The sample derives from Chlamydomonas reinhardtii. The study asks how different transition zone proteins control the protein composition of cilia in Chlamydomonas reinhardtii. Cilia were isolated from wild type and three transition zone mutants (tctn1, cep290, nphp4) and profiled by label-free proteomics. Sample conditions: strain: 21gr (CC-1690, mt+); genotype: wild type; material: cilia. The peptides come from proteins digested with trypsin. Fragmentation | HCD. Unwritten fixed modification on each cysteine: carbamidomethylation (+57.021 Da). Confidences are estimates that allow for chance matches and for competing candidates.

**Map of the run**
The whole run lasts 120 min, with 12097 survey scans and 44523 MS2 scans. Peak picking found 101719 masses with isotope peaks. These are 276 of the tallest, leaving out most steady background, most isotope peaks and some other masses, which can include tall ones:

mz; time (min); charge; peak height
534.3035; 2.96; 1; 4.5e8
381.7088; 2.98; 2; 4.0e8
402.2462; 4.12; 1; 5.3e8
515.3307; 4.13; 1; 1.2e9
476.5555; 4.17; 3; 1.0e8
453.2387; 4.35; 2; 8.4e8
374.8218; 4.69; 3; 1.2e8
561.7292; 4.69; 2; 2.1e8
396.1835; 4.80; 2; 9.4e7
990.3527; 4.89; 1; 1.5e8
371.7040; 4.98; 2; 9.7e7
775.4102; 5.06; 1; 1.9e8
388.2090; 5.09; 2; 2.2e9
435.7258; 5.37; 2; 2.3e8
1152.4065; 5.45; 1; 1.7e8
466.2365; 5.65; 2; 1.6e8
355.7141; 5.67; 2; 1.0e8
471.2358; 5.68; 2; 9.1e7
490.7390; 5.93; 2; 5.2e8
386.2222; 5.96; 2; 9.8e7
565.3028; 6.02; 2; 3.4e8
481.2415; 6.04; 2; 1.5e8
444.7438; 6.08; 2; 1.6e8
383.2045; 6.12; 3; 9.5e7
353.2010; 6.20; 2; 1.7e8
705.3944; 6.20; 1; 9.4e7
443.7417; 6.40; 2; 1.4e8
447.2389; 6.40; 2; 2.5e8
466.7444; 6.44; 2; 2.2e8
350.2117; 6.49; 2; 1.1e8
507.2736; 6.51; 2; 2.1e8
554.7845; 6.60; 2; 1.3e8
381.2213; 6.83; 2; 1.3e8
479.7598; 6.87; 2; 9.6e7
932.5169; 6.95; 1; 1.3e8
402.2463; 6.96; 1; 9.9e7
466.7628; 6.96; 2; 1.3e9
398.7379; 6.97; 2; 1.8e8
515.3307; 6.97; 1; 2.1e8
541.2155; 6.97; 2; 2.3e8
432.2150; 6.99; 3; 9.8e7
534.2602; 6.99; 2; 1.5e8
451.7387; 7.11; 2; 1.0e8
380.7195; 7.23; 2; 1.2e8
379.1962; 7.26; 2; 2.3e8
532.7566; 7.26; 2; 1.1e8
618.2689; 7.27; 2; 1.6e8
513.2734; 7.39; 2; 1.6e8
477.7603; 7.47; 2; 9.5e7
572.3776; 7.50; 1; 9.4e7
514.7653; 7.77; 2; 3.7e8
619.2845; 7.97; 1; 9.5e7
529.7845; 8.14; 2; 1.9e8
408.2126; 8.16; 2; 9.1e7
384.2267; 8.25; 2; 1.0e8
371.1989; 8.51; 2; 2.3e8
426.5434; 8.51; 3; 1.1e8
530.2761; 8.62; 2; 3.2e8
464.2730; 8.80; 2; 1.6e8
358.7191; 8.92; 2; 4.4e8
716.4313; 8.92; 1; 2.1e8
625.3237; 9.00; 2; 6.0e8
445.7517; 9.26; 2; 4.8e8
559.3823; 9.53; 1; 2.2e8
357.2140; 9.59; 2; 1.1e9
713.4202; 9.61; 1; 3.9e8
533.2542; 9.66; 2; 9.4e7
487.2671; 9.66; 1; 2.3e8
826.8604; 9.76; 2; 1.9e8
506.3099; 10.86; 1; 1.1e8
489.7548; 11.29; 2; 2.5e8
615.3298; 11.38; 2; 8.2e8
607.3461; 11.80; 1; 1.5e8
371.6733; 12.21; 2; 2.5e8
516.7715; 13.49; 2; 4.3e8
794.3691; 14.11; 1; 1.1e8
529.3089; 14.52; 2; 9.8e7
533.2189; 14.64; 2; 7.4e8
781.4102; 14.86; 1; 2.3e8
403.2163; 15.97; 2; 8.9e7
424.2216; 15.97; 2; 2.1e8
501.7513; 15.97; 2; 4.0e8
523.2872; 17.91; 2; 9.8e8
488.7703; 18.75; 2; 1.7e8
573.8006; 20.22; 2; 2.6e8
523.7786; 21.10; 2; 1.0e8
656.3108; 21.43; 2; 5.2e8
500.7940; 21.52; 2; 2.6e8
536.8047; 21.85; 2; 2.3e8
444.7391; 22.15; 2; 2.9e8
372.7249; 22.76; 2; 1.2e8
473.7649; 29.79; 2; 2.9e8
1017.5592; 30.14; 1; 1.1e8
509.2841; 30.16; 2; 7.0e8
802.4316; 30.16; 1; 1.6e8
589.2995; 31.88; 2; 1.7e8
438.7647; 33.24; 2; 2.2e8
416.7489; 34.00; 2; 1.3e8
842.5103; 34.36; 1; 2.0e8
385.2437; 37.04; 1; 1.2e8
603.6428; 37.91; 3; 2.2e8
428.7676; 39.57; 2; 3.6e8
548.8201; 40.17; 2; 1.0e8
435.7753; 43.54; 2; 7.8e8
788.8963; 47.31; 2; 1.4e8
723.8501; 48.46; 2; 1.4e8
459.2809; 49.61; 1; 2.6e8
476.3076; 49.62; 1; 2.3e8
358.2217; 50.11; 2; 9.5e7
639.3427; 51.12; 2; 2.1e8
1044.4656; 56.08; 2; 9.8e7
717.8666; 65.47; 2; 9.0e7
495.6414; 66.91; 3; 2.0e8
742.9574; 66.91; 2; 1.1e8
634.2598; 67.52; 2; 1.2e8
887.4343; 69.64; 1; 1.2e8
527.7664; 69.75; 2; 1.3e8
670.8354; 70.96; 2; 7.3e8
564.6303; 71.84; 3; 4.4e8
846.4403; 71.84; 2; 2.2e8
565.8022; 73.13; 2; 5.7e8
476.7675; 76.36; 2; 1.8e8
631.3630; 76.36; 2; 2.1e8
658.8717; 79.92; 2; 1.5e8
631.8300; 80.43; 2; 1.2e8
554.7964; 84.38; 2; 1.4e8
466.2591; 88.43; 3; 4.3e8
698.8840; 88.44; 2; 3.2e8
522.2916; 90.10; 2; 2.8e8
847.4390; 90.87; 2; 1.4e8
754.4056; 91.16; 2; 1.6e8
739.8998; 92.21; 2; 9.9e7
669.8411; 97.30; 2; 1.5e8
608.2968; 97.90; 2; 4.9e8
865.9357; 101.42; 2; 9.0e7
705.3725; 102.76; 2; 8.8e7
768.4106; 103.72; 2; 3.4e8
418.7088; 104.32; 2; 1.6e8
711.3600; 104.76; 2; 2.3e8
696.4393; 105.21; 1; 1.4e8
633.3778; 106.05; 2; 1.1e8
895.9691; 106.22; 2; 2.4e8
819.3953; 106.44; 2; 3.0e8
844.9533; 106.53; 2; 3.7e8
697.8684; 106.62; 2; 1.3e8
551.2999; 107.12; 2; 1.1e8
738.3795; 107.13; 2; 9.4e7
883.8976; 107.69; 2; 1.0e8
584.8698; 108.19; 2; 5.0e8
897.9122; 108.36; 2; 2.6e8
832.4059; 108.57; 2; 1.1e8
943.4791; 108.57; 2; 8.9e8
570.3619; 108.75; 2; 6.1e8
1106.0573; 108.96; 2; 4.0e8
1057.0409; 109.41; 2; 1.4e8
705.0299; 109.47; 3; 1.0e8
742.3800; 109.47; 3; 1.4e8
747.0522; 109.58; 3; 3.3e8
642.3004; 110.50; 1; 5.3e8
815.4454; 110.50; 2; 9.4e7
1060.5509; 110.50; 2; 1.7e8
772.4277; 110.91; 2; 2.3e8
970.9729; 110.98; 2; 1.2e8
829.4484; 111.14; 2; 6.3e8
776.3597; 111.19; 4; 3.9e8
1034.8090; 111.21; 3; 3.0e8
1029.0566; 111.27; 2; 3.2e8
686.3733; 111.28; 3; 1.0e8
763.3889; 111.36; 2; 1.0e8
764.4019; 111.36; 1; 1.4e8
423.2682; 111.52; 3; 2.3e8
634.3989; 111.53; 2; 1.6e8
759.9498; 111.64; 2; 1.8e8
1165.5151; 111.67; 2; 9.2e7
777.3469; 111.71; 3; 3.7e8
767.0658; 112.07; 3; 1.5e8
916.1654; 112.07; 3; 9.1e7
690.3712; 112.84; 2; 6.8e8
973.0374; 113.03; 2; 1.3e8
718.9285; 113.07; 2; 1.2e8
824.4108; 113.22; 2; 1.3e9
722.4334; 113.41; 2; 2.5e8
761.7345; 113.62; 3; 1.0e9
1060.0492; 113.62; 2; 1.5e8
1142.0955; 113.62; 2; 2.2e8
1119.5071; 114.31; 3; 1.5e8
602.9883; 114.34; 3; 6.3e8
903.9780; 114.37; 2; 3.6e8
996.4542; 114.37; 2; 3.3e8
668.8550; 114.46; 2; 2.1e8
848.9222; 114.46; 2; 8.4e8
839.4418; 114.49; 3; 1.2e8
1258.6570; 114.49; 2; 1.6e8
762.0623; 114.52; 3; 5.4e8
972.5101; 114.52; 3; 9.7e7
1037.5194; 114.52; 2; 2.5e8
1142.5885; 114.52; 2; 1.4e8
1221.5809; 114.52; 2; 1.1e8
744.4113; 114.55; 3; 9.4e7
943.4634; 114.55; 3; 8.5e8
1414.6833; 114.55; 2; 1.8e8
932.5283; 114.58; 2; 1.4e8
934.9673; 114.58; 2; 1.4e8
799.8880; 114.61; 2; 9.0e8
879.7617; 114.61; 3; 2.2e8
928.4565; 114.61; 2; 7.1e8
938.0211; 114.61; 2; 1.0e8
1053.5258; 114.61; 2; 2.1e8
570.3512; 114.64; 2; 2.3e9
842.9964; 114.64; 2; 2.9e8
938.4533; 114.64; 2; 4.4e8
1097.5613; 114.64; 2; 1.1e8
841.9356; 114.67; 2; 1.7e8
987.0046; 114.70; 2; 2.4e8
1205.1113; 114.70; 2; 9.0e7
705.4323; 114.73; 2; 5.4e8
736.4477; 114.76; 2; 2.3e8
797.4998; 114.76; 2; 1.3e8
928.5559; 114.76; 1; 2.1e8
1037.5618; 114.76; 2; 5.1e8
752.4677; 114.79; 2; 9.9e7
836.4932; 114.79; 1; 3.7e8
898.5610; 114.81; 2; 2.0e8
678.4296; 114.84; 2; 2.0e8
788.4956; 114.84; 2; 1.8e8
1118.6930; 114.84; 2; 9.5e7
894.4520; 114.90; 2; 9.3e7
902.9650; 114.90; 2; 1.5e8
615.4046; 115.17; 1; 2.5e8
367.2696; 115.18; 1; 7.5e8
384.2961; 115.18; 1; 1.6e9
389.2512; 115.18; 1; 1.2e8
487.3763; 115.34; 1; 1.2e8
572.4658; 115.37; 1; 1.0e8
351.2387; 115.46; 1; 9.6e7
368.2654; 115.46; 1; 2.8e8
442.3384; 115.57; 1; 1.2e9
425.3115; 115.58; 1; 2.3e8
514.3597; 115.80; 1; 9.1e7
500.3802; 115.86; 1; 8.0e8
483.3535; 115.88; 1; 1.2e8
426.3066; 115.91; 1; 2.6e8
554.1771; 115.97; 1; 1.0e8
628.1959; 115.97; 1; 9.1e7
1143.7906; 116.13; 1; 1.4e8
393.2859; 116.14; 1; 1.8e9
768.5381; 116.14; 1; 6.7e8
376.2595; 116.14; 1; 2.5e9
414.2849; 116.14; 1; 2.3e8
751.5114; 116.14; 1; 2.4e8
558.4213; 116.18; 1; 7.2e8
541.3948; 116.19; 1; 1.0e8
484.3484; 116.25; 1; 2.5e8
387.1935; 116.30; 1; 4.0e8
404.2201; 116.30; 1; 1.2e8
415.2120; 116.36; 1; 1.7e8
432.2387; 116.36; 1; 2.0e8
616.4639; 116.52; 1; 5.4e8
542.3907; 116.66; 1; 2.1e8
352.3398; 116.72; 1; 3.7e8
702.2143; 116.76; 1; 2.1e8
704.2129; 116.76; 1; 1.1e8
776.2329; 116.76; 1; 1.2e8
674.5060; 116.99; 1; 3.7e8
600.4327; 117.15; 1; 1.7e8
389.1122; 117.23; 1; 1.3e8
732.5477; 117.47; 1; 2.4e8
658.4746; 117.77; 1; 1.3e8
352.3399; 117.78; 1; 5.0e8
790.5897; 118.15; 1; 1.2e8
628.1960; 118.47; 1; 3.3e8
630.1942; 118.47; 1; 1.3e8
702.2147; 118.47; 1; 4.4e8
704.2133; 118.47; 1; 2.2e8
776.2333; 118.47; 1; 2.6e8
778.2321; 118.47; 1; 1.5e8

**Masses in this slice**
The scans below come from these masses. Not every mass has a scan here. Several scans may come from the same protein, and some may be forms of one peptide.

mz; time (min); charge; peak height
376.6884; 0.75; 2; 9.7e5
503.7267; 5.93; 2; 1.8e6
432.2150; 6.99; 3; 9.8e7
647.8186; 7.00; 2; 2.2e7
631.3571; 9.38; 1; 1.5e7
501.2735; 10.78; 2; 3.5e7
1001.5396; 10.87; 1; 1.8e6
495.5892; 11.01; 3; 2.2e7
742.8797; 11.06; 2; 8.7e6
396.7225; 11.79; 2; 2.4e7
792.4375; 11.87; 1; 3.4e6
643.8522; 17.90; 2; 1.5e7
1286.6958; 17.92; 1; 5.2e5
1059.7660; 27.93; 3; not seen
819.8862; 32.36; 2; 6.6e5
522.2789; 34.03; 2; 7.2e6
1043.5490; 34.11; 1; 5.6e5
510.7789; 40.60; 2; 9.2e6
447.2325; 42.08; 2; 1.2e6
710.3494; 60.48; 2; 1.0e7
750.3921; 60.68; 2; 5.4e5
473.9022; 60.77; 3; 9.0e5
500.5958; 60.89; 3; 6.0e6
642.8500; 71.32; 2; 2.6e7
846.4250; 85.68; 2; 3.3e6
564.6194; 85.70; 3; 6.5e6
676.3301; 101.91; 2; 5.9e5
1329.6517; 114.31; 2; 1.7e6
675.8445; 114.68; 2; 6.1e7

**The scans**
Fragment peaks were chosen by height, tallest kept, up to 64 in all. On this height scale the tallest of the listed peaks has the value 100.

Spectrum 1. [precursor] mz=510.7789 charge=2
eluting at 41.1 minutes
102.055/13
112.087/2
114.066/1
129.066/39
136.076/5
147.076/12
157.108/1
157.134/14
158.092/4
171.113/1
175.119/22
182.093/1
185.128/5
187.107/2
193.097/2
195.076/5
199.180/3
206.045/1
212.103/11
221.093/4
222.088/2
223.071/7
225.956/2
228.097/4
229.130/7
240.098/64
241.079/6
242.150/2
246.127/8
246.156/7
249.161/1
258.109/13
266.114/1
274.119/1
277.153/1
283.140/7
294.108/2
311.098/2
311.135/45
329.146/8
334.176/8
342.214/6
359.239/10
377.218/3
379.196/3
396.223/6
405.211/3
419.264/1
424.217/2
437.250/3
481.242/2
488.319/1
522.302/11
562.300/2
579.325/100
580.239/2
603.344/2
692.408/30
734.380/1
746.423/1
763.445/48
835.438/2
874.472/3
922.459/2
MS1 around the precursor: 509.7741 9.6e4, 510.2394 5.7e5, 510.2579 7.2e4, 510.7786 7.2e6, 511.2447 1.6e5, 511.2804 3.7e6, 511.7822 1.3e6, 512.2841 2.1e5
Explained peaks: a1 102.055, imm R-NH3 112.087, imm Y 136.076, y1-H2O 157.108, int(AI-CO) 157.134, y1-NH3 158.092, int(IG) 171.113, y1 175.119, int(AI) 185.128, int(GY-CO) 193.097, int(GY) 221.093, y2-NH3 229.130, b2-H2O 240.098, b2-NH3 241.079, int(AIG) 242.150, y2 246.156, int(YL-CO) 249.161, b2 258.109, int(YL) 277.153, b3-H2O 311.135, b3 329.146, int(IGY) 334.176, y3-NH3 342.214, y3 359.239, int(AIGY) 405.211, b4-H2O 424.217, b5-H2O 481.242, y4 522.302, y5-NH3 562.300, y5 579.325, y6 692.408, y7-NH3 746.423, y7 763.445, y8-NH3 874.472
Best hit: EQAIGYLAR
Estimated confidence: secure

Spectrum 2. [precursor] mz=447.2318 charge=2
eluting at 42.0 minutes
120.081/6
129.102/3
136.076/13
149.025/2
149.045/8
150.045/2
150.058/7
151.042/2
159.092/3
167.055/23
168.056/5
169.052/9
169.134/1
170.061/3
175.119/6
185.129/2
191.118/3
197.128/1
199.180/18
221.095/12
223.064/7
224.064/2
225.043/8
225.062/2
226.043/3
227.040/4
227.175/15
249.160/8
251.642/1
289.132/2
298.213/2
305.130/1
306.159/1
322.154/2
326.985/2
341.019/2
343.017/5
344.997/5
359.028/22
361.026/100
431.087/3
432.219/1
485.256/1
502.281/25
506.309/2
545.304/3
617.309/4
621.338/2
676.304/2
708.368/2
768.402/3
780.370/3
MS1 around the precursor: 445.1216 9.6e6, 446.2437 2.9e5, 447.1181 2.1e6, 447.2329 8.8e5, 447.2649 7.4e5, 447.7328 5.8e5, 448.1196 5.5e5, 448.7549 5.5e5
Explained peaks: imm Y 136.076, y1 175.119, a2 249.160, y4^2 251.642, y2-NH3 289.132, y2 306.159, y4-NH3 485.256, y4 502.281, y5 617.309, y6 780.370
Best hit: IYDPVMR
Estimated confidence: probable

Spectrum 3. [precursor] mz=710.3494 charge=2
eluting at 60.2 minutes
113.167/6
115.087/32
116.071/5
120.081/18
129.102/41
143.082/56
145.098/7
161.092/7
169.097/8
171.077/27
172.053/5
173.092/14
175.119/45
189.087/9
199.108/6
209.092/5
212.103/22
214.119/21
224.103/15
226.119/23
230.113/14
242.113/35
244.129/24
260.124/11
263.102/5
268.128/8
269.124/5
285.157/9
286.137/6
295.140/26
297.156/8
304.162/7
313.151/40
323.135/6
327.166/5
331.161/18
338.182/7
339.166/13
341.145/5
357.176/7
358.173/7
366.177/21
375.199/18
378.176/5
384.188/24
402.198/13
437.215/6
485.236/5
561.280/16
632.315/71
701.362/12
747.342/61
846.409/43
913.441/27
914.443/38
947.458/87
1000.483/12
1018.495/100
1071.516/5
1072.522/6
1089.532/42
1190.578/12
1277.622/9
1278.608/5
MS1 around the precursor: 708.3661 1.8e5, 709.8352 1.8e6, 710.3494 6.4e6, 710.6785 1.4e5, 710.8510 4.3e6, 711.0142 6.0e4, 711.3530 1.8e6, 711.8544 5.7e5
Explained peaks: a2 115.087, b2 143.082, int(TA-CO) 145.098, int(ST-CO) 161.092, int(ST-H2O) 171.077, int(TA) 173.092, y1 175.119, int(ST) 189.087, b3-H2O 212.103, int(TAA-H2O) 226.119, b3 230.113, int(AST-H2O) 242.113, int(TAA) 244.129, int(AST) 260.124, y2 304.162, b4-H2O 313.151, b4 331.161, y3-NH3 358.173, y3 375.199, b5-H2O 384.188, b5 402.198, y4 561.280, y5 632.315, y6 747.342, y7 846.409, y8 947.458, y9-H2O 1000.483, y9 1018.495, y10-H2O 1071.516, y10-H2O+i 1072.522, y10 1089.532, y11 1190.578, y12 1277.622
Best hit: AASTAATVDAWAER
Estimated confidence: secure

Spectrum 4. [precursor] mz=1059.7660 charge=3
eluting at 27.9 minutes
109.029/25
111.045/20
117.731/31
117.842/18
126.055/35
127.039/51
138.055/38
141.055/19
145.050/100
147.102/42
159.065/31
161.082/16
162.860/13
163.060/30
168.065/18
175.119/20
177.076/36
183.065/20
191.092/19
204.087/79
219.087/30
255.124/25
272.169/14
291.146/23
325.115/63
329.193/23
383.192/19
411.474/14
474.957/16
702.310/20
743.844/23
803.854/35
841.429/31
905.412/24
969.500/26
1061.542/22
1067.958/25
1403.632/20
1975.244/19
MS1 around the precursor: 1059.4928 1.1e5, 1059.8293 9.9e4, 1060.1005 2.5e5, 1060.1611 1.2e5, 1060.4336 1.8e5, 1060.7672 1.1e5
Explained peaks: none made
Best hit: not identified

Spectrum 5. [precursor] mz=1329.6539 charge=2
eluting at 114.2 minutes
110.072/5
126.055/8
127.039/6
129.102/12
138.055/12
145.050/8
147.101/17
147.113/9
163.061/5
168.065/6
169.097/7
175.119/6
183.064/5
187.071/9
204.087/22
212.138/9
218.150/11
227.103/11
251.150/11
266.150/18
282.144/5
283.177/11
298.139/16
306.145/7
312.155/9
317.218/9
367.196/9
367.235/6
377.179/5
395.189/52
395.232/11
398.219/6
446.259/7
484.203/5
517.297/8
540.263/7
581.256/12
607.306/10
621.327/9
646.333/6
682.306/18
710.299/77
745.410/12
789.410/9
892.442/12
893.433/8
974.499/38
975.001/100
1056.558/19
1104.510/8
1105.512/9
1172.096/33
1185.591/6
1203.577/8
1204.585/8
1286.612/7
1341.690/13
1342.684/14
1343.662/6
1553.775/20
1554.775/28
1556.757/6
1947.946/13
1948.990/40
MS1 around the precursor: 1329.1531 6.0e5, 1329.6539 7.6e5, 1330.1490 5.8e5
Explained peaks: y1-H2O 129.102, y1 147.113, b2 187.071, y2 218.150, int(PPA) 266.150, int(PPS) 282.144, int(PAE) 298.139, int(PVD) 312.155, y3 317.218, int(EPPA) 395.189, int(PPSL) 395.232, y4 446.259, y5 517.297, int(PVDVE) 540.263, b6 581.256, int(PPSLPD) 607.306, a7 682.306, b7 710.299, y7 745.410, y19^2 974.499, y19^2+i 975.001, y10 1056.558, b11 1104.510, b11+i 1105.512, y11 1185.591, y13 1341.690, y13+i 1342.684, y15 1553.775, y15+i 1554.775
Best hit: GEEPPAEPPSLPDGVEPVDVEAEVAK as its M+1 isotope
Estimated confidence: secure

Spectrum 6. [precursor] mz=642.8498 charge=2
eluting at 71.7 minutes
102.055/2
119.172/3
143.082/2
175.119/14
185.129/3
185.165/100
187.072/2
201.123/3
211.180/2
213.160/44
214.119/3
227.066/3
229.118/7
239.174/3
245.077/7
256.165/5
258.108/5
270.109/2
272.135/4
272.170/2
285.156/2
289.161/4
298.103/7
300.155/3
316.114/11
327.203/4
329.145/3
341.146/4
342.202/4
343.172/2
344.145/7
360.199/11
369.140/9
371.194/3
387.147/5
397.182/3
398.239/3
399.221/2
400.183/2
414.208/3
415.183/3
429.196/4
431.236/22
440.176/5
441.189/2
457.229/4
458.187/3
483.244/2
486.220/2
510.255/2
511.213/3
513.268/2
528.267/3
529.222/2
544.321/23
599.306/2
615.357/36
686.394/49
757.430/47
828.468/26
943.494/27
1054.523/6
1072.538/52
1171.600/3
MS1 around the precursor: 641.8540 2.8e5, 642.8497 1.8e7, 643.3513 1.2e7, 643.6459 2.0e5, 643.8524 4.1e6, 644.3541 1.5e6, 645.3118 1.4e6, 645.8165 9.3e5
Explained peaks: imm E 102.055, int(AA) 143.082, y1 175.119, int(AL) 185.129, a2 185.165, int(DA) 187.072, int(VE-CO) 201.123, b2 213.160, int(AAA) 214.119, int(ED-H2O) 227.066, int(VE) 229.118, int(ED) 245.077, int(AAL) 256.165, int(DAA) 258.108, y2-NH3 272.135, int(AAAA) 285.156, y2 289.161, int(EDA-H2O) 298.103, int(EDA) 316.114, int(AAAL) 327.203, int(DAAA) 329.145, b3 342.202, y3-NH3 343.172, int(VED) 344.145, y3 360.199, y4-NH3 414.208, int(VEDA) 415.183, y4 431.236, b4 457.229, b5-H2O 510.255, b5 528.267, y5 544.321, b6 599.306, y6 615.357, y7 686.394, y8 757.430, y9 828.468, y10 943.494, y11-H2O 1054.523, y11 1072.538, y12 1171.600
Best hit: LVEDAAAALAANR
Estimated confidence: secure

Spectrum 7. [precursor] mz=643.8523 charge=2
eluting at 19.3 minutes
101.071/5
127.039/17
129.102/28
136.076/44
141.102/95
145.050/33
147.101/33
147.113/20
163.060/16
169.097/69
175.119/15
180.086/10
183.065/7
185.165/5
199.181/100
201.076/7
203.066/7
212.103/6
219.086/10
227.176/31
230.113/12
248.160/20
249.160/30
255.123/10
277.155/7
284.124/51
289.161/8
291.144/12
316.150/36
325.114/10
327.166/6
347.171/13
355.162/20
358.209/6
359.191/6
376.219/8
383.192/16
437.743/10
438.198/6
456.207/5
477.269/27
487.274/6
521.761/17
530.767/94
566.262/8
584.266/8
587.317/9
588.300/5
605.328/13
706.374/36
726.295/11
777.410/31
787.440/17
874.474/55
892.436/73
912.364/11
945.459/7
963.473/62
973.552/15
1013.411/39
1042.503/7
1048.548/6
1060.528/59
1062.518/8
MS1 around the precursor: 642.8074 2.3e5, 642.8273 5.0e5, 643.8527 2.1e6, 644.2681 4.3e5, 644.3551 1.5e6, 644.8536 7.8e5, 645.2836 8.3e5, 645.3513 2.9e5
Explained peaks: imm Q 101.071, y1-H2O 129.102, int(PA-CO) 141.102, y1 147.113, int(PA) 169.097, a2 199.181, int(TQ-H2O) 212.103, b2 227.176, int(TQ) 230.113, y2 248.160, int(PAD) 284.124, int(PADA) 355.162, y3-H2O 358.209, y3-NH3 359.191, y3 376.219, int(PADAT) 456.207, y4 477.269, y10-H2O^2 521.761, y10^2 530.767, int(PADATQ) 584.266, y5-NH3 588.300, y5 605.328, y6 706.374, y7 777.410, y8 892.436, y9-H2O 945.459, y9 963.473, y10 1060.528
Best hit: ILPADATQTQTK
Estimated confidence: secure

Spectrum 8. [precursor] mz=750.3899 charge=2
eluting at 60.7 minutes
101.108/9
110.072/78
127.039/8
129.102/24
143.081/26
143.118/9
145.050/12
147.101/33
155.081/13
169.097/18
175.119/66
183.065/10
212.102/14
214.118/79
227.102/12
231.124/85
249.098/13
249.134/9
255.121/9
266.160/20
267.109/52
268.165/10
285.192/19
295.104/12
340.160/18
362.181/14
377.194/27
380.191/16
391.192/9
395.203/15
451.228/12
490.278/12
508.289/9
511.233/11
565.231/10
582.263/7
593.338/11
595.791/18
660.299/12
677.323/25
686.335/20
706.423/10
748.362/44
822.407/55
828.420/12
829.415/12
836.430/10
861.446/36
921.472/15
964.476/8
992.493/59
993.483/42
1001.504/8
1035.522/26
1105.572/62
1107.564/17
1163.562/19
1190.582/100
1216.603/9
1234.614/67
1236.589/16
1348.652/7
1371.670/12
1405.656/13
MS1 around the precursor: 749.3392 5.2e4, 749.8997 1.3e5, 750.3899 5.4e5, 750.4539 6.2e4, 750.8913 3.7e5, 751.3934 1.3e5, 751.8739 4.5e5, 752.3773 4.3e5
Explained peaks: a1 101.108, imm H 110.072, y1 175.119, b2-NH3 249.134, b2 266.160, int(HEI-H2O) 362.181, b3-H2O 377.194, int(HEI) 380.191, b3 395.203, y3 451.228, b4-H2O 490.278, b4 508.289, int(HEIM) 511.233, y5-NH3 660.299, y5 677.323, y11^2 686.335, y6 748.362, y7 861.446, y8 992.493, y9 1105.572, y10-H2O 1216.603, y10 1234.614, y11 1371.670
Best hit: KHEIMIAPEFER
Estimated confidence: secure

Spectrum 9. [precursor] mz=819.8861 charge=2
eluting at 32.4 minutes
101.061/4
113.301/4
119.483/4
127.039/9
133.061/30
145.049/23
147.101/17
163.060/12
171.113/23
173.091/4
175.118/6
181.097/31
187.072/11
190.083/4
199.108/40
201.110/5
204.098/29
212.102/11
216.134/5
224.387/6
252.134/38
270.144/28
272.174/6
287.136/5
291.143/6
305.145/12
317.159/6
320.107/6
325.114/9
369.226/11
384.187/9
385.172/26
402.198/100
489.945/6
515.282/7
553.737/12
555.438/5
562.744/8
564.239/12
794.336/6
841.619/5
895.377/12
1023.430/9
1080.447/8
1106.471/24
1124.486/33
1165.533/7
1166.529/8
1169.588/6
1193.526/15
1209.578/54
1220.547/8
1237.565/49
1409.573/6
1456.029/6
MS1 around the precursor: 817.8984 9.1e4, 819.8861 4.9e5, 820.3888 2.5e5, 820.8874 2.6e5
Explained peaks: y1 133.061, int(PT-CO) 171.113, int(TA) 173.091, int(PT-H2O) 181.097, y2-NH3 187.072, int(PT) 199.108, y2 204.098, int(PTA-H2O) 252.134, int(PTA) 270.144, y3-H2O 287.136, y3 305.145, y4-H2O 384.187, y4-NH3 385.172, y4 402.198, y5 515.282, b9-H2O^2 553.737, b9^2 562.744, b4 564.239, b6 794.336, b7 895.377, b8 1023.430, b9-H2O 1106.471, b9 1124.486, a10 1209.578, b10-NH3 1220.547, b10 1237.565
Best hit: YREDETTQTLPTAN
Estimated confidence: secure

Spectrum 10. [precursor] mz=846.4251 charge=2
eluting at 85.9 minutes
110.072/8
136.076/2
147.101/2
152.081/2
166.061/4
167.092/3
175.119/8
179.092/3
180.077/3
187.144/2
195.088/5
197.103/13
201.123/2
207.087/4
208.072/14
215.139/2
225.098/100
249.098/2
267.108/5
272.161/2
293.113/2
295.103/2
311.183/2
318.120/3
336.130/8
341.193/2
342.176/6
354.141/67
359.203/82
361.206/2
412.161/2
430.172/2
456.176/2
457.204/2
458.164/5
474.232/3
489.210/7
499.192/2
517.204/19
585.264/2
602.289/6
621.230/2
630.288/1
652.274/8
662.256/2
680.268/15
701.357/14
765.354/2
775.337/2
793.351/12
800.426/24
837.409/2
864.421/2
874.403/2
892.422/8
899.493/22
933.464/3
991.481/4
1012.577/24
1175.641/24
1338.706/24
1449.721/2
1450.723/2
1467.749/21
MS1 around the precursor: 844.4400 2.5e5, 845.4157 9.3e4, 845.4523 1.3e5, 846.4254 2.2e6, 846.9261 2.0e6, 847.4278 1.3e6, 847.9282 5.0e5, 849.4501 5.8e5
Explained peaks: imm H 110.072, imm Y 136.076, y1 175.119, a2 197.103, b2-H2O 207.087, b2 225.098, int(HE-H2O) 249.098, int(HE) 267.108, int(EY) 293.113, b3-H2O 336.130, y3-H2O 341.193, y3-NH3 342.176, b3 354.141, y3 359.203, int(HEY-H2O) 412.161, int(HEY) 430.172, int(EYY) 456.176, y4-NH3 457.204, y4 474.232, a4 489.210, b4-H2O 499.192, b4 517.204, y5-NH3 585.264, y5 602.289, a5 652.274, b5-H2O 662.256, b5 680.268, y6 701.357, a6 765.354, b6-H2O 775.337, b6 793.351, y7 800.426, a7 864.421, b7-H2O 874.403, b7 892.422, y8 899.493, b8 991.481, y9 1012.577, y10 1175.641, y11 1338.706, y12-NH3 1450.723, y12 1467.749
Best hit: SHEYYLVVVQDPSR
Estimated confidence: secure

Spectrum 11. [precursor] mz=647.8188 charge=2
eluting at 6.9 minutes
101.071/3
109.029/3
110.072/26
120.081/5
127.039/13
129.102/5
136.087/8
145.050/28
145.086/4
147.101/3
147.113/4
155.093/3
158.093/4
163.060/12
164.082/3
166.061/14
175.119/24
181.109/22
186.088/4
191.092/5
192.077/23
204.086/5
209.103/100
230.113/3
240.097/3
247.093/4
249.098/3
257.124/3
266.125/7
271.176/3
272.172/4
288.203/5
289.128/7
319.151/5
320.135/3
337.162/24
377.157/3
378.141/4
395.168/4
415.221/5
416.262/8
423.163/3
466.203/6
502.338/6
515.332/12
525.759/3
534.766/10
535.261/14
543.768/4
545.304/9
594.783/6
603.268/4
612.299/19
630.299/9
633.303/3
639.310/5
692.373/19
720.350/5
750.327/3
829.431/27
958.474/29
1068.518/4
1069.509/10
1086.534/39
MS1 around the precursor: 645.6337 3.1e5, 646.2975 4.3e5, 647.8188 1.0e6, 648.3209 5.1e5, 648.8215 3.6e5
Explained peaks: imm Q 101.071, imm H 110.072, imm F 120.081, y1-NH3 158.093, y1 175.119, a2 181.109, b2-H2O 191.092, b2 209.103, int(HQ) 266.125, y2-NH3 271.176, y2 288.203, b3-H2O 319.151, b3-NH3 320.135, b3 337.162, int(HQE-H2O) 377.157, int(HQE) 395.168, y6^2 415.221, y3 416.262, b4 466.203, y8-H2O^2 534.766, y8-NH3^2 535.261, y8^2 543.768, y4 545.304, b5 603.268, y9^2 612.299, p-NH3^2 639.310, y5 692.373, b6 750.327, y6 829.431, y7 958.474, y8-H2O 1068.518, y8-NH3 1069.509, y8 1086.534
Best hit: AHQEHFEQIR
Estimated confidence: secure

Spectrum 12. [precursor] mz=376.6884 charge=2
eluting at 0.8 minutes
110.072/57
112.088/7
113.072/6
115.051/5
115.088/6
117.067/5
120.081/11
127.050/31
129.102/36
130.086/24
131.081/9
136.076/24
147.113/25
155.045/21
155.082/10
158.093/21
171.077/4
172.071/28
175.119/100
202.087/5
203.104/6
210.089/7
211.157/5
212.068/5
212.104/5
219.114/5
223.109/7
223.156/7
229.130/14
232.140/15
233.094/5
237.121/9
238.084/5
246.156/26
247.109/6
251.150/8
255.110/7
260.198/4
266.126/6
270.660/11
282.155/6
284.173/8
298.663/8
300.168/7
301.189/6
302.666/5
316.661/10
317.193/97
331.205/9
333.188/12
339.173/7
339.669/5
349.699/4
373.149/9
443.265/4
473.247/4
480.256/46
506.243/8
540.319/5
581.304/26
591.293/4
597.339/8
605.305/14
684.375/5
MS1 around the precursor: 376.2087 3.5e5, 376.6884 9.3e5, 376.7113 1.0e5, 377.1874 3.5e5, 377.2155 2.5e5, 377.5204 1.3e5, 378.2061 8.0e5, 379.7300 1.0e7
Explained peaks: imm R-NH3 112.088, imm Y 136.076, b2-NH3 155.045, y1-NH3 158.093, b2 172.071, y1 175.119, y2-NH3 229.130, y2 246.156, b3-H2O 255.110, y3-NH3 300.168, y3 317.193, y6-H2O^2 339.173, y4 480.256, y5 581.304
Best hit: GNTYAAR
Estimated confidence: secure

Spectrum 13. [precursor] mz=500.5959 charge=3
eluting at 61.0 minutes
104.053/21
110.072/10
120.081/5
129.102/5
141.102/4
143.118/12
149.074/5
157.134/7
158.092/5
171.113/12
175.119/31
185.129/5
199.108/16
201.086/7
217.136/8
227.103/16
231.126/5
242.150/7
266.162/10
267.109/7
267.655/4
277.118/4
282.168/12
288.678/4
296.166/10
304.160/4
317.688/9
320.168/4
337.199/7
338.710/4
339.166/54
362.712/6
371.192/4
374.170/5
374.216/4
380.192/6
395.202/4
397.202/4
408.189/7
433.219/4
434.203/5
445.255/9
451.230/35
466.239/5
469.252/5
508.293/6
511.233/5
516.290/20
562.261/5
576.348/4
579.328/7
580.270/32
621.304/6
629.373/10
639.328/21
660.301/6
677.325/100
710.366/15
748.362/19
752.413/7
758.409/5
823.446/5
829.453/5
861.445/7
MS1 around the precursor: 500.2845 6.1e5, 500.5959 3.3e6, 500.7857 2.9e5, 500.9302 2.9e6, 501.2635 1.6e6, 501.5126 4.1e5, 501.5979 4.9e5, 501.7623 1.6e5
Same neutral mass as scan 8, in a different charge state and at about the same time. The peaks in common include scan 8's b2, b3, b4, y1, y3, y5, y6 and y7.
Explained peaks: imm M 104.053, imm H 110.072, imm F 120.081, int(IA-CO) 157.134, y1-NH3 158.092, y1 175.119, int(IA) 185.129, int(PE-CO) 199.108, int(PE) 227.103, b2 266.162, int(HE) 267.109, int(EF) 277.118, y2 304.160, b5^2 320.168, y5^2 339.166, int(PEF) 374.170, int(HEI) 380.192, b3 395.202, y3-H2O 433.219, y3-NH3 434.203, y3 451.230, b4 508.293, int(HEIM) 511.233, y4-H2O 562.261, y4 580.270, b5 639.328, y5-NH3 660.301, y5 677.325, y6 748.362, b6 752.413, b7 823.446, y7 861.445
Best hit: KHEIMIAPEFER
Estimated confidence: secure

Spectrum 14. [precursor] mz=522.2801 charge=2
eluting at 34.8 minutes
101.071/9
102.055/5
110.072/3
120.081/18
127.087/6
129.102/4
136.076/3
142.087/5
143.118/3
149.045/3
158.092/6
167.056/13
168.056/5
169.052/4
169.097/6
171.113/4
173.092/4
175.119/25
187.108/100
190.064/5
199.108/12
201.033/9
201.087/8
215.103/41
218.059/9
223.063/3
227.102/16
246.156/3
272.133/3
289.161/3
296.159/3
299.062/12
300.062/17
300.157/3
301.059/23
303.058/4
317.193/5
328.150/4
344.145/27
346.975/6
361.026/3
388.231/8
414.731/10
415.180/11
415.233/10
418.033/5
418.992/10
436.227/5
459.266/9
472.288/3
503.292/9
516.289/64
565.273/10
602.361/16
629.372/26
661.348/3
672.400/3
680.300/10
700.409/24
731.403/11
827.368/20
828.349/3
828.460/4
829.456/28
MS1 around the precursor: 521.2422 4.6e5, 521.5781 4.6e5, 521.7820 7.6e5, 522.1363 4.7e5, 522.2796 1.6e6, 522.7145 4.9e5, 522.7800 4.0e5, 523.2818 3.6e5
Explained peaks: imm E 102.055, int(LG-CO) 143.118, y1-NH3 158.092, int(LG) 171.113, int(EA-CO) 173.092, y1 175.119, a2 187.108, int(EA) 201.087, b2 215.103, y2 246.156, int(VEA) 300.157, y3 317.193, b3 344.145, y4 388.231, b4 415.180, y9^2 415.233, y5 459.266, y6 516.289, y7 629.372, y8 700.409, y9 829.456
Best hit: DVEALGAAAAR
Estimated confidence: probable
Probably mixed in: DVPEVTQVR (2+), giving y4 503.292, y5 602.361, y6 731.403, y7 828.460

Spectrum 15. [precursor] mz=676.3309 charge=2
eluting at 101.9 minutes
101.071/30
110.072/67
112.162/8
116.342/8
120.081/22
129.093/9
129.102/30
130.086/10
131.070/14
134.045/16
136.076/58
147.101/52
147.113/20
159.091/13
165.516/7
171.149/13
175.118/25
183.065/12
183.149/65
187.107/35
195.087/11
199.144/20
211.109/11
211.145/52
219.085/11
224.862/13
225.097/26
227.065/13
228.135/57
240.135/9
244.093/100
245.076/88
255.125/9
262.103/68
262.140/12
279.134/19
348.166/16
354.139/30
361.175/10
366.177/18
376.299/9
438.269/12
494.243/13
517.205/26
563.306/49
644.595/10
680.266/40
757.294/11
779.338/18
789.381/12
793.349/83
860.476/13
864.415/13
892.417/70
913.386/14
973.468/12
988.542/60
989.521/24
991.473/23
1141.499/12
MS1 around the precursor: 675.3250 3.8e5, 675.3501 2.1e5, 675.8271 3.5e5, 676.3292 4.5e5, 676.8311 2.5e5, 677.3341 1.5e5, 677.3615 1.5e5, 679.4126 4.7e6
Against scan 10, the neutral mass is about 340.19 Da lighter. The peaks in common include that scan's b2, b3, b4, b5, b6 and b7. Shifted by that mass: scan 10's y4 to 134.045 (y1 here), y5 to 262.103 (y2 here), y6 to 361.175 (y3 here).
Explained peaks: imm Q 101.071, imm H 110.072, y1 134.045, imm Y 136.076, int(VV-CO) 171.149, int(VV) 199.144, b2 225.097, int(VQ) 228.135, y2-H2O 244.093, y2-NH3 245.076, y2 262.103, b3 354.139, y3 361.175, b4 517.205, b5 680.266, b6 793.349, b7 892.417, b8-H2O 973.468
Best hit: SHEYYLVVVQD
Estimated confidence: secure

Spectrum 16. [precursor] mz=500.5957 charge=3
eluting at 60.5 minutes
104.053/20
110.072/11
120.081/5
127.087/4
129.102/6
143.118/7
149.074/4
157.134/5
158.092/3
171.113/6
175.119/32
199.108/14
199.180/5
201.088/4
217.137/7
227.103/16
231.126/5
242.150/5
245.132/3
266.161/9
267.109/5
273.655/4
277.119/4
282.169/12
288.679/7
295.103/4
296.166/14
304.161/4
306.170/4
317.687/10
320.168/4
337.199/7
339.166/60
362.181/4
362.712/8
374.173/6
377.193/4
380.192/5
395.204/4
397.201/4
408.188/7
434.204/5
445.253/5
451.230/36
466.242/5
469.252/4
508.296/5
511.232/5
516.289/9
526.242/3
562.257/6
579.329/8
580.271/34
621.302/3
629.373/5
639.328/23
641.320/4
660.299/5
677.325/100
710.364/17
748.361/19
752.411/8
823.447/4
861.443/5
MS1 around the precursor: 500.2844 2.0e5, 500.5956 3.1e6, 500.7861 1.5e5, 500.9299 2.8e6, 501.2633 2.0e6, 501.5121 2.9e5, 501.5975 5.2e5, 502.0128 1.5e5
Same neutral mass as scan 8, in a different charge state and at about the same time. Recurring here: scan 8's b2, b3, y1, y3, y5, y6 and y7.
Explained peaks: imm M 104.053, imm H 110.072, imm F 120.081, y1-NH3 158.092, y1 175.119, int(PE-CO) 199.108, int(IM-CO) 217.137, int(PE) 227.103, int(IM) 245.132, b2 266.161, int(HE) 267.109, int(EF) 277.119, y2 304.161, b5^2 320.168, y5^2 339.166, int(HEI-H2O) 362.181, int(EIM) 374.173, b3-H2O 377.193, int(HEI) 380.192, b3 395.204, y3-NH3 434.204, y3 451.230, int(HEIM) 511.232, y4-H2O 562.257, y4 580.271, b5 639.328, y5-NH3 660.299, y5 677.325, y6 748.361, b6 752.411, b7 823.447, y7 861.443
Best hit: KHEIMIAPEFER
Estimated confidence: secure

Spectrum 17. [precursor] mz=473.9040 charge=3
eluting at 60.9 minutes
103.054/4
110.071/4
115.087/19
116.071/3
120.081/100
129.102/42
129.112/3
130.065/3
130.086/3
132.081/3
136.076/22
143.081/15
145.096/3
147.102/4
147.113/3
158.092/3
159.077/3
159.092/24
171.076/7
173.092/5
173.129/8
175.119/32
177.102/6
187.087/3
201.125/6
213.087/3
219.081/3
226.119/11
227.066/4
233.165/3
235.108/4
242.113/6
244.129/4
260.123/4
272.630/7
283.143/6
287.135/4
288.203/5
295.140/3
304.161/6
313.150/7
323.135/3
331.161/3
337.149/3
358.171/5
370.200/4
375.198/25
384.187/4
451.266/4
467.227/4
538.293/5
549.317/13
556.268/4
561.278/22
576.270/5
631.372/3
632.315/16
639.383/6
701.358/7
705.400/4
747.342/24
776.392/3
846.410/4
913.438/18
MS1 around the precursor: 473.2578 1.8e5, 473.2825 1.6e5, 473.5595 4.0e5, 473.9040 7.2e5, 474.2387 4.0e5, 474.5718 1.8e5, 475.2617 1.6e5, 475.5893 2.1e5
Same neutral mass as scan 3, in a different charge state. Shared peaks include scan 3's b4, y1, y2, y3, y4, y5, y6 and y7.
Explained peaks: a2 115.087, imm R 129.112, b2 143.081, y1-NH3 158.092, imm W 159.092, y1 175.119, int(TAA-H2O) 226.119, int(AST-H2O) 242.113, int(TAA) 244.129, int(AST) 260.123, y4-NH3^2 272.630, y2-NH3 287.135, y2 304.161, b4-H2O 313.150, b4 331.161, y3-NH3 358.171, y3 375.198, b5-H2O 384.187, b7-H2O 556.268, y4 561.278, y5 632.315, y6 747.342, y7 846.410
Best hit: AASTAATVDAWAER
Estimated confidence: probable

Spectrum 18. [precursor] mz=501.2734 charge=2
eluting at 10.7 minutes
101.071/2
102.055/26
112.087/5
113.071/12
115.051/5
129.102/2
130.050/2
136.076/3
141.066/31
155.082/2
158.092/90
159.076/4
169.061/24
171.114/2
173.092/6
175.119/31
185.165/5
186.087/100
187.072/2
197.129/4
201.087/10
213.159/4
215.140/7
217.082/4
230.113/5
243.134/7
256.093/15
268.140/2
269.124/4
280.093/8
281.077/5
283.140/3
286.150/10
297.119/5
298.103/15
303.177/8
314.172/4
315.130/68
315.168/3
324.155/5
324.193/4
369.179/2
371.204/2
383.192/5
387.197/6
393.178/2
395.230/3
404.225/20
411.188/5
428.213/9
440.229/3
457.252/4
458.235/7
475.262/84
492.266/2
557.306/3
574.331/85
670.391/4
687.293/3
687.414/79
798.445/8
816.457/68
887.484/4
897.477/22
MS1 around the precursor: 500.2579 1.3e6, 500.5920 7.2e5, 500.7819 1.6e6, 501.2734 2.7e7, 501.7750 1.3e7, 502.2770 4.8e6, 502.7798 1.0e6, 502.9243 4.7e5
Explained peaks: imm Q 101.071, imm E 102.055, imm R-NH3 112.087, int(AT-H2O) 155.082, a2 158.092, b2-NH3 169.061, int(VA) 171.114, int(AT) 173.092, y1 175.119, int(LV-CO) 185.165, b2 186.087, int(AE) 201.087, int(LV) 213.159, int(EL-CO) 215.140, int(TQ) 230.113, int(EL) 243.134, y2-NH3 286.150, b3-H2O 297.119, b3-NH3 298.103, y2 303.177, int(AEL) 314.172, b3 315.130, y3-NH3 387.197, y3 404.225, b4-NH3 411.188, b4 428.213, y4-H2O 457.252, y4-NH3 458.235, y4 475.262, p-H2O^2 492.266, y5-NH3 557.306, y5 574.331, y6-NH3 670.391, y6 687.414, y7-H2O 798.445, y7 816.457
Best hit: NAELVATQR
Estimated confidence: secure

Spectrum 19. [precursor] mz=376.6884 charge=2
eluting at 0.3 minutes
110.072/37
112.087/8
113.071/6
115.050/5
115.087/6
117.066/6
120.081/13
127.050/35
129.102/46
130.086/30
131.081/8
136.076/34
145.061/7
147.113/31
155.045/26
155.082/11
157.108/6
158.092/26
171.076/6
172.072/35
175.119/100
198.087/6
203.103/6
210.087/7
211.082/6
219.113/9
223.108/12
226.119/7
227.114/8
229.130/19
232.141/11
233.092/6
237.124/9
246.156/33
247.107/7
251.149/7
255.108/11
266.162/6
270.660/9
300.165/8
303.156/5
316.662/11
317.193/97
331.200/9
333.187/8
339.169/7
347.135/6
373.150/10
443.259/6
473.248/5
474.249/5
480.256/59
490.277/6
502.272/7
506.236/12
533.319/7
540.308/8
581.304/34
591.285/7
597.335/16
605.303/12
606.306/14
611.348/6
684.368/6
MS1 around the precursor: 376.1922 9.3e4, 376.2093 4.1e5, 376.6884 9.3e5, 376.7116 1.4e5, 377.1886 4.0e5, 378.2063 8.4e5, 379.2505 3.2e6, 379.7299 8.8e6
Same precursor as scan 12. Shared peaks include that scan's b2, y1, y2, y3, y4 and y5.
Explained peaks: imm R-NH3 112.087, imm Y 136.076, b2-NH3 155.045, y1-H2O 157.108, y1-NH3 158.092, b2 172.072, y1 175.119, y2-NH3 229.130, y2 246.156, b3-H2O 255.108, y3-NH3 300.165, y3 317.193, y6-H2O^2 339.169, y4 480.256, y5 581.304
Best hit: GNTYAAR
Estimated confidence: secure

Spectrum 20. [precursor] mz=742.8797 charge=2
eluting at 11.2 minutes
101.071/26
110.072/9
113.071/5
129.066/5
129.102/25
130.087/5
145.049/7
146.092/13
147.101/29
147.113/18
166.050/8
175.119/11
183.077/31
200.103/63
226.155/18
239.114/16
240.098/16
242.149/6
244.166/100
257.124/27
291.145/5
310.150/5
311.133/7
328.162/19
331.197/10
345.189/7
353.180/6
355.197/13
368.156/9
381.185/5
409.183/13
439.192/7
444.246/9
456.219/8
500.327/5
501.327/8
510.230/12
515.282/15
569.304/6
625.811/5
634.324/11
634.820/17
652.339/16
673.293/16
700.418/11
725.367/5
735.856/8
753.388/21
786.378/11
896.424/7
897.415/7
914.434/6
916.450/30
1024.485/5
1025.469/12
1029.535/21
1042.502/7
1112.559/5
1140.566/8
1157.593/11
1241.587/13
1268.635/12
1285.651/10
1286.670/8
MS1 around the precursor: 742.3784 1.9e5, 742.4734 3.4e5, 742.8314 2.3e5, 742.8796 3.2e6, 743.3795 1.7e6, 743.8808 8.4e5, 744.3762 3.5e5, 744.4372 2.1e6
Explained peaks: imm Q 101.071, imm H 110.072, y1-H2O 129.102, y1-NH3 130.087, y1 147.113, b2-NH3 183.077, b2 200.103, y2-H2O 226.155, int(TH) 239.114, int(QL) 242.149, y2 244.166, int(QQ) 257.124, b3-H2O 310.150, b3-NH3 311.133, b3 328.162, y3-H2O 355.197, int(THAA) 381.185, int(HAAE) 409.183, b4-NH3 439.192, y4 444.246, b4 456.219, y5 515.282, b5 569.304, y6-H2O 634.324, y11-NH3^2 634.820, y6 652.339, y7 753.388, y8 916.450, b9-NH3 1024.485, y9 1029.535, y10-NH3 1140.566, y10 1157.593, b11 1241.587, y11-NH3 1268.635, y11 1285.651
Best hit: AQQQLYTHAAEPK
Estimated confidence: secure

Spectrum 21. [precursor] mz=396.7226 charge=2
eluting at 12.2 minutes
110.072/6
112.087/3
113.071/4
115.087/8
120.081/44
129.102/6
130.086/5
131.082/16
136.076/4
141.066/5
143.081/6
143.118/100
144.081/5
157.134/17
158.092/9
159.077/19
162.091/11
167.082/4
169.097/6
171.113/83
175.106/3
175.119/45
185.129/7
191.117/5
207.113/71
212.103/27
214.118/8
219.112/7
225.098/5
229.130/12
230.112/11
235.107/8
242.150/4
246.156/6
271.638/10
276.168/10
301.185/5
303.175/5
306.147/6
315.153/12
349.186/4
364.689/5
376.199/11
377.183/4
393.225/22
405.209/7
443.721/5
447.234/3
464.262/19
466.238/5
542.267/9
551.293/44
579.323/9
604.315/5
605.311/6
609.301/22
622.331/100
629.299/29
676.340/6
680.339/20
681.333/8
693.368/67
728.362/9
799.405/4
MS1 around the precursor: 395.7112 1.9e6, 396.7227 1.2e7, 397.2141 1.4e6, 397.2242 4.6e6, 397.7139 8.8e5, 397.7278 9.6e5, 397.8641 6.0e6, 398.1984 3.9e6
Explained peaks: imm R-NH3 112.087, int(AA-CO) 115.087, imm F 120.081, int(AS-CO) 131.082, int(AS-H2O) 141.066, int(AA) 143.081, a2 143.118, y1-NH3 158.092, int(AS) 159.077, b2 171.113, y1 175.119, int(AF-CO) 191.117, int(AAS-H2O) 212.103, int(AF) 219.112, y2-NH3 229.130, int(AAS) 230.112, b3 242.150, y2 246.156, int(SAF) 306.147, y3-NH3 376.199, int(ASAF) 377.183, y3 393.225, y4-NH3 447.234, y4 464.262, y5 551.293, y6-H2O 604.315, y6 622.331, y7-NH3 676.340, y7 693.368
Best hit: VAASAFAR
Estimated confidence: secure

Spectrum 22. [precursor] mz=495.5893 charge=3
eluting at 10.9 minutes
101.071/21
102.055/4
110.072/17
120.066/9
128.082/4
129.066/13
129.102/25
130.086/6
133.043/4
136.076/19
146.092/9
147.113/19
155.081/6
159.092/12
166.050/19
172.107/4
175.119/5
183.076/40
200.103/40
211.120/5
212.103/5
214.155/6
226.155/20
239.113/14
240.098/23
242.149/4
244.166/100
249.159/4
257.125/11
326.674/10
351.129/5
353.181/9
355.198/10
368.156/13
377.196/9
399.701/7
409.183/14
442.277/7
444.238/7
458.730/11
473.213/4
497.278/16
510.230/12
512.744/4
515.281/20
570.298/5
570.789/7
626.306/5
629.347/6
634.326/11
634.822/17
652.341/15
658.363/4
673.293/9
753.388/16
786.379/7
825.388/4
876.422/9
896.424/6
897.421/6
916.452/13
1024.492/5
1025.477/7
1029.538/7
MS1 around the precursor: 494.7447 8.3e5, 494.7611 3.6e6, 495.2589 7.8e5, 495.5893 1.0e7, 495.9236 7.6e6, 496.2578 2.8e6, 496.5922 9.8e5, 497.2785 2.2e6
Same neutral mass as scan 20, at another charge and at about the same time. Recurring here: that scan's b2, y1, y2, y5, y6, y7, y8 and y9.
Explained peaks: imm Q 101.071, imm E 102.055, imm H 110.072, y1-H2O 129.102, y1-NH3 130.086, imm Y 136.076, y1 147.113, a2 172.107, b2-NH3 183.076, b2 200.103, int(TH-CO) 211.120, int(QL-CO) 214.155, y2-H2O 226.155, int(TH) 239.113, int(QL) 242.149, y2 244.166, int(QQ) 257.125, y6^2 326.674, y3-H2O 355.198, y7^2 377.196, int(HAAE) 409.183, y8^2 458.730, int(YTHA) 473.213, b9-NH3^2 512.744, y5 515.281, y10-H2O^2 570.298, y10-NH3^2 570.789, y6-H2O 634.326, y11-NH3^2 634.822, y6 652.341, y7 753.388, y8 916.452, b9-NH3 1024.492, y9 1029.538
Best hit: AQQQLYTHAAEPK
Estimated confidence: secure

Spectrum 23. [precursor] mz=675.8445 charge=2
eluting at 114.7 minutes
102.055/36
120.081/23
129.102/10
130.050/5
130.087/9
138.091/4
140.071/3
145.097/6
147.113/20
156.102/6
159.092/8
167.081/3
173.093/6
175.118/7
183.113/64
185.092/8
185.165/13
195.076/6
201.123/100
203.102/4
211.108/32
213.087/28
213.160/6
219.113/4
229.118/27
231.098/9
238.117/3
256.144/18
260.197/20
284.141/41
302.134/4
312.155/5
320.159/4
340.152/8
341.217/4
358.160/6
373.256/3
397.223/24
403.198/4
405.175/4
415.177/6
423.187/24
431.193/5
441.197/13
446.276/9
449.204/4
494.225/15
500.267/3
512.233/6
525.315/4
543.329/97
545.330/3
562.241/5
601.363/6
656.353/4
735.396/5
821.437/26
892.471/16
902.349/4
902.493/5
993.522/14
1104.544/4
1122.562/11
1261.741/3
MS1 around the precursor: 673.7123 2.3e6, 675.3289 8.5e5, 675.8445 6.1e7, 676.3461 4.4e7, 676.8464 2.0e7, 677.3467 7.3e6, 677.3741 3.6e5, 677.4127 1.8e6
Explained peaks: a1 102.055, imm F 120.081, y1-H2O 129.102, y1-NH3 130.087, int(TA-CO) 145.097, y1 147.113, imm W 159.092, int(TA) 173.093, a2 201.123, int(ET-CO) 203.102, b2-H2O 211.108, int(ET-H2O) 213.087, int(AF) 219.113, b2 229.118, int(ET) 231.098, int(PW-CO) 256.144, y2 260.197, int(PW) 284.141, int(ETA) 302.134, int(TAF) 320.159, b3-H2O 340.152, b3 358.160, int(PWL) 397.223, int(MPW) 415.177, b4-H2O 441.197, y3 446.276, int(ETAF) 449.204, b5-H2O 512.233, y4-H2O 525.315, y4 543.329, y6 821.437, y7 892.471, y8 993.522, y9-H2O 1104.544, y9 1122.562
Best hit: EVETAFMPWLK
Estimated confidence: secure

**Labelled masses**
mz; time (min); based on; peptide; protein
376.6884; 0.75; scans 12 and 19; GNTYAAR; RSP3
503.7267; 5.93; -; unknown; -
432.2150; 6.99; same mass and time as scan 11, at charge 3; AHQEHFEQIR; RSP3
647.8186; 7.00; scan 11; AHQEHFEQIR; RSP3
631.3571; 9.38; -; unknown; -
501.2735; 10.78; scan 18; NAELVATQR; RSP3
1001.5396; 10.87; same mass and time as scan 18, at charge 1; NAELVATQR; RSP3
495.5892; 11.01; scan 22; AQQQLYTHAAEPK; RSP3
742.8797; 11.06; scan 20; AQQQLYTHAAEPK; RSP3
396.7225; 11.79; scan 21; VAASAFAR; RSP3
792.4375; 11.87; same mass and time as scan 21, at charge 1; VAASAFAR; RSP3
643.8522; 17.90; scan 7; ILPADATQTQTK; RSP3
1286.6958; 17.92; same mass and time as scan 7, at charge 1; ILPADATQTQTK; RSP3
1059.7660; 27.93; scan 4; unknown; -
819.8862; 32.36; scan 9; YREDETTQTLPTAN; RSP3
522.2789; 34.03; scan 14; DVEALGAAAAR; -
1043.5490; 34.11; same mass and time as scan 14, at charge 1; DVEALGAAAAR; -
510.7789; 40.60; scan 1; EQAIGYLAR; RSP3
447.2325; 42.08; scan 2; IYDPVMR; RSP3
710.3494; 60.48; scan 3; AASTAATVDAWAER; RSP3
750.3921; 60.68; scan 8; KHEIMIAPEFER; LC7
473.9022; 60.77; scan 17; AASTAATVDAWAER; RSP3
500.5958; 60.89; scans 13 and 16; KHEIMIAPEFER; LC7
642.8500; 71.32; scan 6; LVEDAAAALAANR; RSP3
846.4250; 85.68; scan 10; SHEYYLVVVQDPSR; LC7
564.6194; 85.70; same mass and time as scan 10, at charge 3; SHEYYLVVVQDPSR; LC7
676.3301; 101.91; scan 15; SHEYYLVVVQD; LC7
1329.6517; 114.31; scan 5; GEEPPAEPPSLPDGVEPVDVEAEVAK as its M+1 isotope; RSP3
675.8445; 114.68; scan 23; EVETAFMPWLK; RSP3

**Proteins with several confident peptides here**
- Scans 1, 2, 3, 5, 6, 7, 9, 11, 12, 17, 18, 19, 20, 21, 22 and 23: 13 peptides of Flagellar radial spoke protein 3 (RSP3, P12759). These scans cover residues 6-18, 27-40, 50-68, 188-206, 239-246, 266-292, 303-315, 322-335 and 432-457 of its 516 residues.
- Scans 8, 10, 13, 15 and 16: 3 peptides of Dynein light chain roadblock (LC7, Q9SWQ6). These scans cover residues 78-103 of its 105 residues.